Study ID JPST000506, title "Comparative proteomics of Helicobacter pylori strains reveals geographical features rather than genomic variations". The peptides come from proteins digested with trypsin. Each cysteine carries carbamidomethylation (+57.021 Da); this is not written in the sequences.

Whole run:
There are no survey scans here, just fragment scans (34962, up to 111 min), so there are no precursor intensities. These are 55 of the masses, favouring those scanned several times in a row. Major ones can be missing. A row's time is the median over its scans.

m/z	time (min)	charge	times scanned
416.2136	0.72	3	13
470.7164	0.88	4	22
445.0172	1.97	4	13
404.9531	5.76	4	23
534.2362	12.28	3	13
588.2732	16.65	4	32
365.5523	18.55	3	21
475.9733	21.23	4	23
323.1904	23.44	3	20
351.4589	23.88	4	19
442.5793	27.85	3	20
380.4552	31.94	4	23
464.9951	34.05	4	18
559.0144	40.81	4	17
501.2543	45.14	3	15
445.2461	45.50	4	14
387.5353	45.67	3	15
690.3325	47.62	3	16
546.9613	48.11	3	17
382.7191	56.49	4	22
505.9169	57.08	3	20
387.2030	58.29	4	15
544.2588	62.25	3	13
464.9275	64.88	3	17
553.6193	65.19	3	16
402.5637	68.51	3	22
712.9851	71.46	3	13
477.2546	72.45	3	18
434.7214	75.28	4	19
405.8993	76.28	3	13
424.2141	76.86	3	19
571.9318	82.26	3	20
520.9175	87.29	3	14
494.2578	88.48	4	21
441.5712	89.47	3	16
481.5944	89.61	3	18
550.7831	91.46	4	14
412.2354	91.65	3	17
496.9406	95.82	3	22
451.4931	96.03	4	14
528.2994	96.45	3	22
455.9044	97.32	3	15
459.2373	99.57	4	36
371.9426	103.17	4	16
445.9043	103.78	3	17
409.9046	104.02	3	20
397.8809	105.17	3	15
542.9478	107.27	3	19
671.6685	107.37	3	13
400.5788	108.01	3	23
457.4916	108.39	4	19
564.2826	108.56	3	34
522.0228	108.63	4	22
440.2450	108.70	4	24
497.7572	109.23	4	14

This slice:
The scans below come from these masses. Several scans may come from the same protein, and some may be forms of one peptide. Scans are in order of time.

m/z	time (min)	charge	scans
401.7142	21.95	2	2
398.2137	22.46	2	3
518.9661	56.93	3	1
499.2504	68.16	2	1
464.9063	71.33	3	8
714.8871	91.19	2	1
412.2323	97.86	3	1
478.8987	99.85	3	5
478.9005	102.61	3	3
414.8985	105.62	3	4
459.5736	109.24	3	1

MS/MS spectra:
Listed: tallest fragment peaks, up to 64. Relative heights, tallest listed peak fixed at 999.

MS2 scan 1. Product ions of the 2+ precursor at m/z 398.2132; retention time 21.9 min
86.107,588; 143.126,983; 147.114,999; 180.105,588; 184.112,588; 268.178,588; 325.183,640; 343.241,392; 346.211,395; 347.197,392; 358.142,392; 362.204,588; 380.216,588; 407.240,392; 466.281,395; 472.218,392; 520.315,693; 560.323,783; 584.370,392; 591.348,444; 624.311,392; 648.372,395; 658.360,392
Matches:
1. M[+15.9949]GALM[+15.9949]LK | 99%
Identified fragments:
86.107,588 n/a; 143.126,983 n/a; 147.114,999 y1; 180.105,588 n/a; 184.112,588 n/a; 268.178,588 n/a; 325.183,640 n/a; 343.241,392 n/a; 346.211,395 n/a; 347.197,392 n/a; 358.142,392 n/a; 362.204,588 n/a; 380.216,588 n/a; 407.240,392 y3; 466.281,395 n/a; 472.218,392 b5-CH4SO; 520.315,693 y4; 560.323,783 n/a; 584.370,392 n/a; 591.348,444 y5; 624.311,392 n/a; 648.372,395 y6; 658.360,392 n/a

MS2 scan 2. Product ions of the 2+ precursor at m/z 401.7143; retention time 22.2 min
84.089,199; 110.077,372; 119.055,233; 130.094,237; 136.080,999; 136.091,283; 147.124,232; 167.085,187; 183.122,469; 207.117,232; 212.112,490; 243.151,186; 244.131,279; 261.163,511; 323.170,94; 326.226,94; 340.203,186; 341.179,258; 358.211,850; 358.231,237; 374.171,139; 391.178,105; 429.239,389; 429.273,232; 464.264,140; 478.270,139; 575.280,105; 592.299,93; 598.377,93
Matches:
1. [-17.0265]-QVYAPNK | 95%
Identified fragments:
84.089,199 n/a; 110.077,372 n/a; 119.055,233 n/a; 130.094,237 n/a; 136.080,999 n/a; 136.091,283 n/a; 147.124,232 n/a; 167.085,187 n/a; 183.122,469 n/a; 207.117,232 n/a; 212.112,490 n/a; 243.151,186 n/a; 244.131,279 y2-NH3; 261.163,511 n/a; 323.170,94 n/a; 326.226,94 n/a; 340.203,186 n/a; 341.179,258 y3-NH3; 358.211,850 y3; 358.231,237 n/a; 374.171,139 b3; 391.178,105 n/a; 429.239,389 y4; 429.273,232 n/a; 464.264,140 n/a; 478.270,139 n/a; 575.280,105 y5-NH3; 592.299,93 y5; 598.377,93 n/a

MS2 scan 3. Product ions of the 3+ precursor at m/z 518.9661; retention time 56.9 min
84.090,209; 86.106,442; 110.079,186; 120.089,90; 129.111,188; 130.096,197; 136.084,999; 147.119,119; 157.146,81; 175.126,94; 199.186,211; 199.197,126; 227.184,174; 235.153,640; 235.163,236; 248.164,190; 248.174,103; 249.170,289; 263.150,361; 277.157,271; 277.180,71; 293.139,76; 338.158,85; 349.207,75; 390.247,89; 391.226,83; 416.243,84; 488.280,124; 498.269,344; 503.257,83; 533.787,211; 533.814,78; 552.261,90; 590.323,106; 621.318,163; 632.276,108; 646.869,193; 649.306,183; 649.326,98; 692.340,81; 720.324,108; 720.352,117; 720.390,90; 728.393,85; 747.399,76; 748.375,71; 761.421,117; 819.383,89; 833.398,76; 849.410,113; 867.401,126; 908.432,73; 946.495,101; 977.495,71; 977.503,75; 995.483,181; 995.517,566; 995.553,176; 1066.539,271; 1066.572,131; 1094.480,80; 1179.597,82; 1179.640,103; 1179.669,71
Matches:
1. IYNAKNYALKTQK | 40%
Identified fragments:
84.090,209 n/a; 86.106,442 n/a; 110.079,186 n/a; 120.089,90 n/a; 129.111,188 n/a; 130.096,197 n/a; 136.084,999 n/a; 147.119,119 n/a; 157.146,81 n/a; 175.126,94 n/a; 199.186,211 n/a; 199.197,126 n/a; 227.184,174 n/a; 235.153,640 n/a; 235.163,236 n/a; 248.164,190 n/a; 248.174,103 n/a; 249.170,289 n/a; 263.150,361 n/a; 277.157,271 b2; 277.180,71 n/a; 293.139,76 n/a; 338.158,85 n/a; 349.207,75 n/a; 390.247,89 n/a; 391.226,83 n/a; 416.243,84 n/a; 488.280,124 n/a; 498.269,344 n/a; 503.257,83 n/a; 533.787,211 n/a; 533.814,78 n/a; 552.261,90 n/a; 590.323,106 b5; 621.318,163 n/a; 632.276,108 n/a; 646.869,193 n/a; 649.306,183 n/a; 649.326,98 n/a; 692.340,81 n/a; 720.324,108 n/a; 720.352,117 n/a; 720.390,90 n/a; 728.393,85 n/a; 747.399,76 n/a; 748.375,71 n/a; 761.421,117 n/a; 819.383,89 n/a; 833.398,76 n/a; 849.410,113 b7-H2O; 867.401,126 n/a; 908.432,73 n/a; 946.495,101 n/a; 977.495,71 n/a; 977.503,75 n/a; 995.483,181 n/a; 995.517,566 n/a; 995.553,176 n/a; 1066.539,271 n/a; 1066.572,131 n/a; 1094.480,80 n/a; 1179.597,82 n/a; 1179.640,103 b10; 1179.669,71 n/a

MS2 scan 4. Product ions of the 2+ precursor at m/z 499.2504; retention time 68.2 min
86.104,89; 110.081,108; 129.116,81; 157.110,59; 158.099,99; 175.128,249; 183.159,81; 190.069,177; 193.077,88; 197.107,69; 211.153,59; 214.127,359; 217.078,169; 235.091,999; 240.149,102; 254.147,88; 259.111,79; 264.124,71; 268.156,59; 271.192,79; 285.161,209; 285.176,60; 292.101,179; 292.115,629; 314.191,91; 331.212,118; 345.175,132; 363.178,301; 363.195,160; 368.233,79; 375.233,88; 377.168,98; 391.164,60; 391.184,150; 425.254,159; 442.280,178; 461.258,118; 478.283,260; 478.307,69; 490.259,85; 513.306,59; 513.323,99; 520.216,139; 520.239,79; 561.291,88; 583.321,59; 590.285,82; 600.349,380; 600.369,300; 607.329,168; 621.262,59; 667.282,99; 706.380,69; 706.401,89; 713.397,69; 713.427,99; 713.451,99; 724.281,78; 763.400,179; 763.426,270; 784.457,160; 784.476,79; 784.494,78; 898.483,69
Matches:
1. HN[-17.0265]GVEFGVR | 55%
Identified fragments:
86.104,89 n/a; 110.081,108 n/a; 129.116,81 n/a; 157.110,59 n/a; 158.099,99 n/a; 175.128,249 n/a; 183.159,81 n/a; 190.069,177 n/a; 193.077,88 n/a; 197.107,69 n/a; 211.153,59 n/a; 214.127,359 n/a; 217.078,169 n/a; 235.091,999 n/a; 240.149,102 n/a; 254.147,88 n/a; 259.111,79 n/a; 264.124,71 n/a; 268.156,59 n/a; 271.192,79 n/a; 285.161,209 n/a; 285.176,60 n/a; 292.101,179 b3; 292.115,629 n/a; 314.191,91 n/a; 331.212,118 y3; 345.175,132 n/a; 363.178,301 n/a; 363.195,160 n/a; 368.233,79 n/a; 375.233,88 n/a; 377.168,98 n/a; 391.164,60 n/a; 391.184,150 n/a; 425.254,159 n/a; 442.280,178 n/a; 461.258,118 y4-NH3; 478.283,260 y4; 478.307,69 n/a; 490.259,85 n/a; 513.306,59 n/a; 513.323,99 n/a; 520.216,139 b5; 520.239,79 n/a; 561.291,88 n/a; 583.321,59 n/a; 590.285,82 y5-NH3; 600.349,380 n/a; 600.369,300 n/a; 607.329,168 y5; 621.262,59 n/a; 667.282,99 b6; 706.380,69 y6; 706.401,89 n/a; 713.397,69 n/a; 713.427,99 n/a; 713.451,99 n/a; 724.281,78 n/a; 763.400,179 y7; 763.426,270 n/a; 784.457,160 n/a; 784.476,79 n/a; 784.494,78 n/a; 898.483,69 n/a

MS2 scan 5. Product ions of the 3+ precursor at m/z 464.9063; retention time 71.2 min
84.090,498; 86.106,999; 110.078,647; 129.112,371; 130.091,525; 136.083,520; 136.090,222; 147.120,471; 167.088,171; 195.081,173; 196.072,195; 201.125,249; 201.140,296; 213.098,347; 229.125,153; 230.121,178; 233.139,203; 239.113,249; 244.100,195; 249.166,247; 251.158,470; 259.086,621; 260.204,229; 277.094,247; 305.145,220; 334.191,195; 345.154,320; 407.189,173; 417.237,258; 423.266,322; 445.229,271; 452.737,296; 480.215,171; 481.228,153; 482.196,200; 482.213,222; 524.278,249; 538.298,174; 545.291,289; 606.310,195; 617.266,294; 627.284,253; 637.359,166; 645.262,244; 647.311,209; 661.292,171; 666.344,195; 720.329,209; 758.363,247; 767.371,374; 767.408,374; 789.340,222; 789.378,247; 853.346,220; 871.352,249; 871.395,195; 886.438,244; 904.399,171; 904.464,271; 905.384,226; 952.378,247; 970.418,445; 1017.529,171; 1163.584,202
Matches:
1. VEM[+15.9949]IHTQDYIK | 99%
Identified fragments:
84.090,498 n/a; 86.106,999 n/a; 110.078,647 n/a; 129.112,371 n/a; 130.091,525 n/a; 136.083,520 n/a; 136.090,222 n/a; 147.120,471 n/a; 167.088,171 n/a; 195.081,173 n/a; 196.072,195 n/a; 201.125,249 a2; 201.140,296 n/a; 213.098,347 n/a; 229.125,153 n/a; 230.121,178 n/a; 233.139,203 n/a; 239.113,249 n/a; 244.100,195 n/a; 249.166,247 n/a; 251.158,470 n/a; 259.086,621 n/a; 260.204,229 n/a; 277.094,247 n/a; 305.145,220 n/a; 334.191,195 n/a; 345.154,320 n/a; 407.189,173 n/a; 417.237,258 n/a; 423.266,322 y3; 445.229,271 n/a; 452.737,296 y7++; 480.215,171 n/a; 481.228,153 n/a; 482.196,200 n/a; 482.213,222 n/a; 524.278,249 n/a; 538.298,174 y4; 545.291,289 n/a; 606.310,195 n/a; 617.266,294 n/a; 627.284,253 n/a; 637.359,166 n/a; 645.262,244 n/a; 647.311,209 y10++; 661.292,171 n/a; 666.344,195 y5; 720.329,209 n/a; 758.363,247 n/a; 767.371,374 n/a; 767.408,374 y6; 789.340,222 n/a; 789.378,247 n/a; 853.346,220 n/a; 871.352,249 n/a; 871.395,195 n/a; 886.438,244 y7-H2O; 904.399,171 n/a; 904.464,271 y7; 905.384,226 n/a; 952.378,247 n/a; 970.418,445 b8; 1017.529,171 y8; 1163.584,202 n/a

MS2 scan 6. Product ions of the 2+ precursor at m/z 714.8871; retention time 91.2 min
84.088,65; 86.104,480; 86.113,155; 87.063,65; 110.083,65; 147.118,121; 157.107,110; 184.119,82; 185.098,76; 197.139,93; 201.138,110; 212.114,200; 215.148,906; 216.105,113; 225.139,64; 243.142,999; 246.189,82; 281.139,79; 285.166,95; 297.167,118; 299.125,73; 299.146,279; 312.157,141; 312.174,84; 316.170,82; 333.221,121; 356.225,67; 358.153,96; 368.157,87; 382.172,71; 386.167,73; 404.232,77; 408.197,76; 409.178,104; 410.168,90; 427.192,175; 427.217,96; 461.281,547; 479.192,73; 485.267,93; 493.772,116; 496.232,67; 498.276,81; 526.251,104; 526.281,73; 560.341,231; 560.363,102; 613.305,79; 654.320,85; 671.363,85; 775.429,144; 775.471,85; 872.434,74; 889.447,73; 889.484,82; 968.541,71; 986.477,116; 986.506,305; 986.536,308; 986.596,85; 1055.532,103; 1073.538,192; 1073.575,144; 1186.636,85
Matches:
1. LEISPNSQVGASVK | 99%
Identified fragments:
84.088,65 n/a; 86.104,480 n/a; 86.113,155 n/a; 87.063,65 n/a; 110.083,65 n/a; 147.118,121 n/a; 157.107,110 n/a; 184.119,82 n/a; 185.098,76 n/a; 197.139,93 n/a; 201.138,110 n/a; 212.114,200 n/a; 215.148,906 n/a; 216.105,113 n/a; 225.139,64 n/a; 243.142,999 n/a; 246.189,82 n/a; 281.139,79 n/a; 285.166,95 n/a; 297.167,118 n/a; 299.125,73 n/a; 299.146,279 n/a; 312.157,141 n/a; 312.174,84 n/a; 316.170,82 n/a; 333.221,121 y3; 356.225,67 b3; 358.153,96 n/a; 368.157,87 n/a; 382.172,71 n/a; 386.167,73 n/a; 404.232,77 n/a; 408.197,76 n/a; 409.178,104 n/a; 410.168,90 n/a; 427.192,175 n/a; 427.217,96 n/a; 461.281,547 y5; 479.192,73 n/a; 485.267,93 y10-NH3++; 493.772,116 y10++; 496.232,67 n/a; 498.276,81 n/a; 526.251,104 n/a; 526.281,73 n/a; 560.341,231 y6; 560.363,102 n/a; 613.305,79 n/a; 654.320,85 n/a; 671.363,85 y7-NH3; 775.429,144 y8; 775.471,85 n/a; 872.434,74 y9-NH3; 889.447,73 n/a; 889.484,82 y9; 968.541,71 y10-H2O; 986.477,116 n/a; 986.506,305 n/a; 986.536,308 y10; 986.596,85 n/a; 1055.532,103 y11-H2O; 1073.538,192 n/a; 1073.575,144 y11; 1186.636,85 y12

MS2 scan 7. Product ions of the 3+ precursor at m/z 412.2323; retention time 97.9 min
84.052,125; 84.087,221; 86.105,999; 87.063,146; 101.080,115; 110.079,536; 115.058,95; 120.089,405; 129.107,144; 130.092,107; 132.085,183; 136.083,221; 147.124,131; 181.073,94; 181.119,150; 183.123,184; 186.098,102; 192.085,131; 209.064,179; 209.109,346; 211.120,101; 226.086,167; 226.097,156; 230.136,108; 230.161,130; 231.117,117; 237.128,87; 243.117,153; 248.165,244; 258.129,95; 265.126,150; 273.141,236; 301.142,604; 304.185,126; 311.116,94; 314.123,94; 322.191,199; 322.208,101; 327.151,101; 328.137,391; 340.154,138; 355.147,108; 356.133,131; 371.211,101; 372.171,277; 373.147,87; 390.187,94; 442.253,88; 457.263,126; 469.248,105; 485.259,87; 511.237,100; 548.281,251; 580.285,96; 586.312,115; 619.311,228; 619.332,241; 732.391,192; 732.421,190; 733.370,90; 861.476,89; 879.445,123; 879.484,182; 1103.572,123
Matches:
1. INQFLAHYTK | 90%
Identified fragments:
84.052,125 n/a; 84.087,221 n/a; 86.105,999 n/a; 87.063,146 n/a; 101.080,115 n/a; 110.079,536 n/a; 115.058,95 n/a; 120.089,405 n/a; 129.107,144 n/a; 130.092,107 n/a; 132.085,183 n/a; 136.083,221 n/a; 147.124,131 n/a; 181.073,94 n/a; 181.119,150 n/a; 183.123,184 n/a; 186.098,102 n/a; 192.085,131 n/a; 209.064,179 n/a; 209.109,346 n/a; 211.120,101 n/a; 226.086,167 n/a; 226.097,156 n/a; 230.136,108 n/a; 230.161,130 n/a; 231.117,117 n/a; 237.128,87 n/a; 243.117,153 n/a; 248.165,244 y2; 258.129,95 n/a; 265.126,150 n/a; 273.141,236 n/a; 301.142,604 n/a; 304.185,126 n/a; 311.116,94 n/a; 314.123,94 n/a; 322.191,199 n/a; 322.208,101 n/a; 327.151,101 n/a; 328.137,391 n/a; 340.154,138 n/a; 355.147,108 n/a; 356.133,131 n/a; 371.211,101 n/a; 372.171,277 n/a; 373.147,87 n/a; 390.187,94 n/a; 442.253,88 n/a; 457.263,126 n/a; 469.248,105 n/a; 485.259,87 b4-H2O; 511.237,100 n/a; 548.281,251 y4; 580.285,96 n/a; 586.312,115 n/a; 619.311,228 y5; 619.332,241 n/a; 732.391,192 y6; 732.421,190 n/a; 733.370,90 n/a; 861.476,89 y7-H2O; 879.445,123 n/a; 879.484,182 y7; 1103.572,123 y9-H2O

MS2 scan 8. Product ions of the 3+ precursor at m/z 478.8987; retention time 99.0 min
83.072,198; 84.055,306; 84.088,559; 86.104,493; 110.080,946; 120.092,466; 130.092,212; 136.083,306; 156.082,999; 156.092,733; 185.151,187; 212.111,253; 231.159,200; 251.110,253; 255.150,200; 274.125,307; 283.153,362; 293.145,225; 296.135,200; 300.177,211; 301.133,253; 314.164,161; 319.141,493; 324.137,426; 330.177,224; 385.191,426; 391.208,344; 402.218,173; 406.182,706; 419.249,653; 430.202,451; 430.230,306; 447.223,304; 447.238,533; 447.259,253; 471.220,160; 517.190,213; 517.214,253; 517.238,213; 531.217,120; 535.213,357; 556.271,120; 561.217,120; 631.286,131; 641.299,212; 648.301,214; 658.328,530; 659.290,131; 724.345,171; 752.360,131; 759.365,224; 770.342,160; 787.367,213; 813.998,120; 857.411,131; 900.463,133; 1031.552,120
Matches:
1. KGNFPNELESYH | 90%
Identified fragments:
83.072,198 n/a; 84.055,306 n/a; 84.088,559 n/a; 86.104,493 n/a; 110.080,946 n/a; 120.092,466 n/a; 130.092,212 n/a; 136.083,306 n/a; 156.082,999 n/a; 156.092,733 n/a; 185.151,187 n/a; 212.111,253 n/a; 231.159,200 n/a; 251.110,253 n/a; 255.150,200 n/a; 274.125,307 n/a; 283.153,362 n/a; 293.145,225 n/a; 296.135,200 n/a; 300.177,211 n/a; 301.133,253 n/a; 314.164,161 n/a; 319.141,493 y2; 324.137,426 n/a; 330.177,224 n/a; 385.191,426 b7-H2O++; 391.208,344 n/a; 402.218,173 n/a; 406.182,706 n/a; 419.249,653 n/a; 430.202,451 b4-NH3; 430.230,306 n/a; 447.223,304 n/a; 447.238,533 b4; 447.259,253 n/a; 471.220,160 n/a; 517.190,213 n/a; 517.214,253 y4-H2O; 517.238,213 n/a; 531.217,120 n/a; 535.213,357 y4; 556.271,120 n/a; 561.217,120 n/a; 631.286,131 b11-H2O++; 641.299,212 b6-NH3; 648.301,214 y5; 658.328,530 b6; 659.290,131 n/a; 724.345,171 n/a; 752.360,131 n/a; 759.365,224 n/a; 770.342,160 b7-NH3; 787.367,213 b7; 813.998,120 n/a; 857.411,131 n/a; 900.463,133 b8; 1031.552,120 n/a

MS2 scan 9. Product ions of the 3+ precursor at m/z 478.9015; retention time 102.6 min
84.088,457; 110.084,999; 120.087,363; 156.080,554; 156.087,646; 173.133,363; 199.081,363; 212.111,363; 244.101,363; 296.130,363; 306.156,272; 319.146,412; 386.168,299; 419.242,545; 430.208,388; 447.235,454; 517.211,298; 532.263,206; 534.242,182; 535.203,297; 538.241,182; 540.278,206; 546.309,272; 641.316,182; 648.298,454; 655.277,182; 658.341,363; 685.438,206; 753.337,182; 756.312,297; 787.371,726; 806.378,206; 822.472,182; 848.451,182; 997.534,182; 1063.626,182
The same precursor as scan 8, but 4 min later. The peaks in common include scan 8's b4, b6, b7, y2 and y5.
Matches:
1. KGNFPNELESYH | 90%
Identified fragments:
84.088,457 n/a; 110.084,999 n/a; 120.087,363 n/a; 156.080,554 y1; 156.087,646 n/a; 173.133,363 n/a; 199.081,363 n/a; 212.111,363 n/a; 244.101,363 n/a; 296.130,363 n/a; 306.156,272 n/a; 319.146,412 y2; 386.168,299 n/a; 419.242,545 a4; 430.208,388 b4-NH3; 447.235,454 b4; 517.211,298 y4-H2O; 532.263,206 n/a; 534.242,182 n/a; 535.203,297 n/a; 538.241,182 n/a; 540.278,206 n/a; 546.309,272 n/a; 641.316,182 b6-NH3; 648.298,454 y5; 655.277,182 n/a; 658.341,363 b6; 685.438,206 n/a; 753.337,182 n/a; 756.312,297 n/a; 787.371,726 b7; 806.378,206 n/a; 822.472,182 n/a; 848.451,182 n/a; 997.534,182 n/a; 1063.626,182 n/a

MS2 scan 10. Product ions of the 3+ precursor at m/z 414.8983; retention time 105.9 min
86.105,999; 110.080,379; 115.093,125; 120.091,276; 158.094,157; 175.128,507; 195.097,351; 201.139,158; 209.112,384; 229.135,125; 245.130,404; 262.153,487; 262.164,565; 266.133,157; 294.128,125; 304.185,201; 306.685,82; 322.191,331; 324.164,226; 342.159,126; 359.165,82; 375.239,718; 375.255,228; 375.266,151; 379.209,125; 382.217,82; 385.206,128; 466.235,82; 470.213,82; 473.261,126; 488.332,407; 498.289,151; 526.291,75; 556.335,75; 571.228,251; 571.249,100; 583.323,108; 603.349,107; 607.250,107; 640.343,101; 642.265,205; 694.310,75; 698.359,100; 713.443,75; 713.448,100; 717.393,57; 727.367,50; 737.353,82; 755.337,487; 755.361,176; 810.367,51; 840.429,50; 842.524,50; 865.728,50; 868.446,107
Matches:
1. IAHGFGGDLISR | 99%
Identified fragments:
86.105,999 n/a; 110.080,379 n/a; 115.093,125 n/a; 120.091,276 n/a; 158.094,157 y1-NH3; 175.128,507 n/a; 195.097,351 n/a; 201.139,158 n/a; 209.112,384 n/a; 229.135,125 n/a; 245.130,404 y2-NH3; 262.153,487 y2; 262.164,565 n/a; 266.133,157 n/a; 294.128,125 n/a; 304.185,201 n/a; 306.685,82 n/a; 322.191,331 b3; 324.164,226 n/a; 342.159,126 internal-HGF; 359.165,82 n/a; 375.239,718 y3; 375.255,228 n/a; 375.266,151 n/a; 379.209,125 b4; 382.217,82 n/a; 385.206,128 n/a; 466.235,82 n/a; 470.213,82 n/a; 473.261,126 n/a; 488.332,407 y4; 498.289,151 a5; 526.291,75 b5; 556.335,75 n/a; 571.228,251 n/a; 571.249,100 n/a; 583.323,108 n/a; 603.349,107 y5; 607.250,107 n/a; 640.343,101 n/a; 642.265,205 n/a; 694.310,75 n/a; 698.359,100 n/a; 713.443,75 n/a; 713.448,100 n/a; 717.393,57 y7; 727.367,50 n/a; 737.353,82 b8-H2O; 755.337,487 b8; 755.361,176 n/a; 810.367,51 n/a; 840.429,50 n/a; 842.524,50 n/a; 865.728,50 n/a; 868.446,107 b9

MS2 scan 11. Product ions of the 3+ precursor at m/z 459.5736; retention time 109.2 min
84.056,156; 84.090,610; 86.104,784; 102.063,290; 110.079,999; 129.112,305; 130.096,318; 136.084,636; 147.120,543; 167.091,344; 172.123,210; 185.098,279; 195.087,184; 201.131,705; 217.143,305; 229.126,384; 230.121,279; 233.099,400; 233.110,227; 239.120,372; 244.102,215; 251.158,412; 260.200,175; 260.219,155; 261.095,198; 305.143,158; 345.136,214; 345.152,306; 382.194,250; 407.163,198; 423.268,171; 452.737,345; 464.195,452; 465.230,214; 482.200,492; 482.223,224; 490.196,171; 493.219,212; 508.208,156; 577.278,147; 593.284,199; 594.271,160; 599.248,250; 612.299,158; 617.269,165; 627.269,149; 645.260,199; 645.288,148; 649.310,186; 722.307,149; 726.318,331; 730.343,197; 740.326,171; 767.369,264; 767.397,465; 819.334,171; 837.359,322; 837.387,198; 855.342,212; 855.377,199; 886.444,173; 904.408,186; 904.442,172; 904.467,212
Against scan 5, the neutral mass is about 16.00 Da lighter. Recurring here: that scan's y3, y6 and y7++.
Matches:
1. VEMIHTQDYIK | 90%
Identified fragments:
84.056,156 n/a; 84.090,610 n/a; 86.104,784 n/a; 102.063,290 n/a; 110.079,999 n/a; 129.112,305 n/a; 130.096,318 n/a; 136.084,636 n/a; 147.120,543 n/a; 167.091,344 n/a; 172.123,210 n/a; 185.098,279 n/a; 195.087,184 n/a; 201.131,705 n/a; 217.143,305 n/a; 229.126,384 b2; 230.121,279 n/a; 233.099,400 n/a; 233.110,227 n/a; 239.120,372 n/a; 244.102,215 n/a; 251.158,412 n/a; 260.200,175 y2; 260.219,155 n/a; 261.095,198 n/a; 305.143,158 n/a; 345.136,214 n/a; 345.152,306 n/a; 382.194,250 n/a; 407.163,198 n/a; 423.268,171 y3; 452.737,345 y7++; 464.195,452 n/a; 465.230,214 n/a; 482.200,492 n/a; 482.223,224 n/a; 490.196,171 n/a; 493.219,212 n/a; 508.208,156 n/a; 577.278,147 n/a; 593.284,199 n/a; 594.271,160 n/a; 599.248,250 n/a; 612.299,158 n/a; 617.269,165 n/a; 627.269,149 n/a; 645.260,199 n/a; 645.288,148 n/a; 649.310,186 y5-NH3; 722.307,149 n/a; 726.318,331 n/a; 730.343,197 n/a; 740.326,171 n/a; 767.369,264 n/a; 767.397,465 y6; 819.334,171 n/a; 837.359,322 n/a; 837.387,198 n/a; 855.342,212 n/a; 855.377,199 n/a; 886.444,173 y7-H2O; 904.408,186 n/a; 904.442,172 y7; 904.467,212 n/a

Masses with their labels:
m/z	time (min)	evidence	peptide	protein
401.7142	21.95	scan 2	[-17.0265]-QVYAPNK	hopE
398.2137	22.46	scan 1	M[+15.9949]GALM[+15.9949]LK	plsX
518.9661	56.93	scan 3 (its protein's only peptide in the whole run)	IYNAKNYALKTQK (only a guess)	Copper-transporting ATPase (A0ABD4B6E9), if the peptide is right (rests on one peptide)
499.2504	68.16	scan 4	HN[-17.0265]GVEFGVR (uncertain)	hopE, if the peptide is right
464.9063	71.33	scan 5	VEM[+15.9949]IHTQDYIK	plsX
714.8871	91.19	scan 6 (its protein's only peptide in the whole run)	LEISPNSQVGASVK	Dihydroneopterin aldolase (A0AB36S1H9) (rests on one peptide)
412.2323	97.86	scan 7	INQFLAHYTK	Pseudouridine synthase (A0AB74KLW0) (or a close relative)
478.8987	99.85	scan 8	KGNFPNELESYH	panB
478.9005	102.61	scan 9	KGNFPNELESYH	panB
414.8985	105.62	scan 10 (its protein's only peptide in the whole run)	IAHGFGGDLISR	ubiX (rests on one peptide)
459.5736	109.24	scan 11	VEMIHTQDYIK	plsX

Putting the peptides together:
- Scans 1, 5 and 11: 2 peptides of Phosphate acyltransferase (plsX, O24993). These scans cover residues 53-63 and 254-260 of its 337 residues.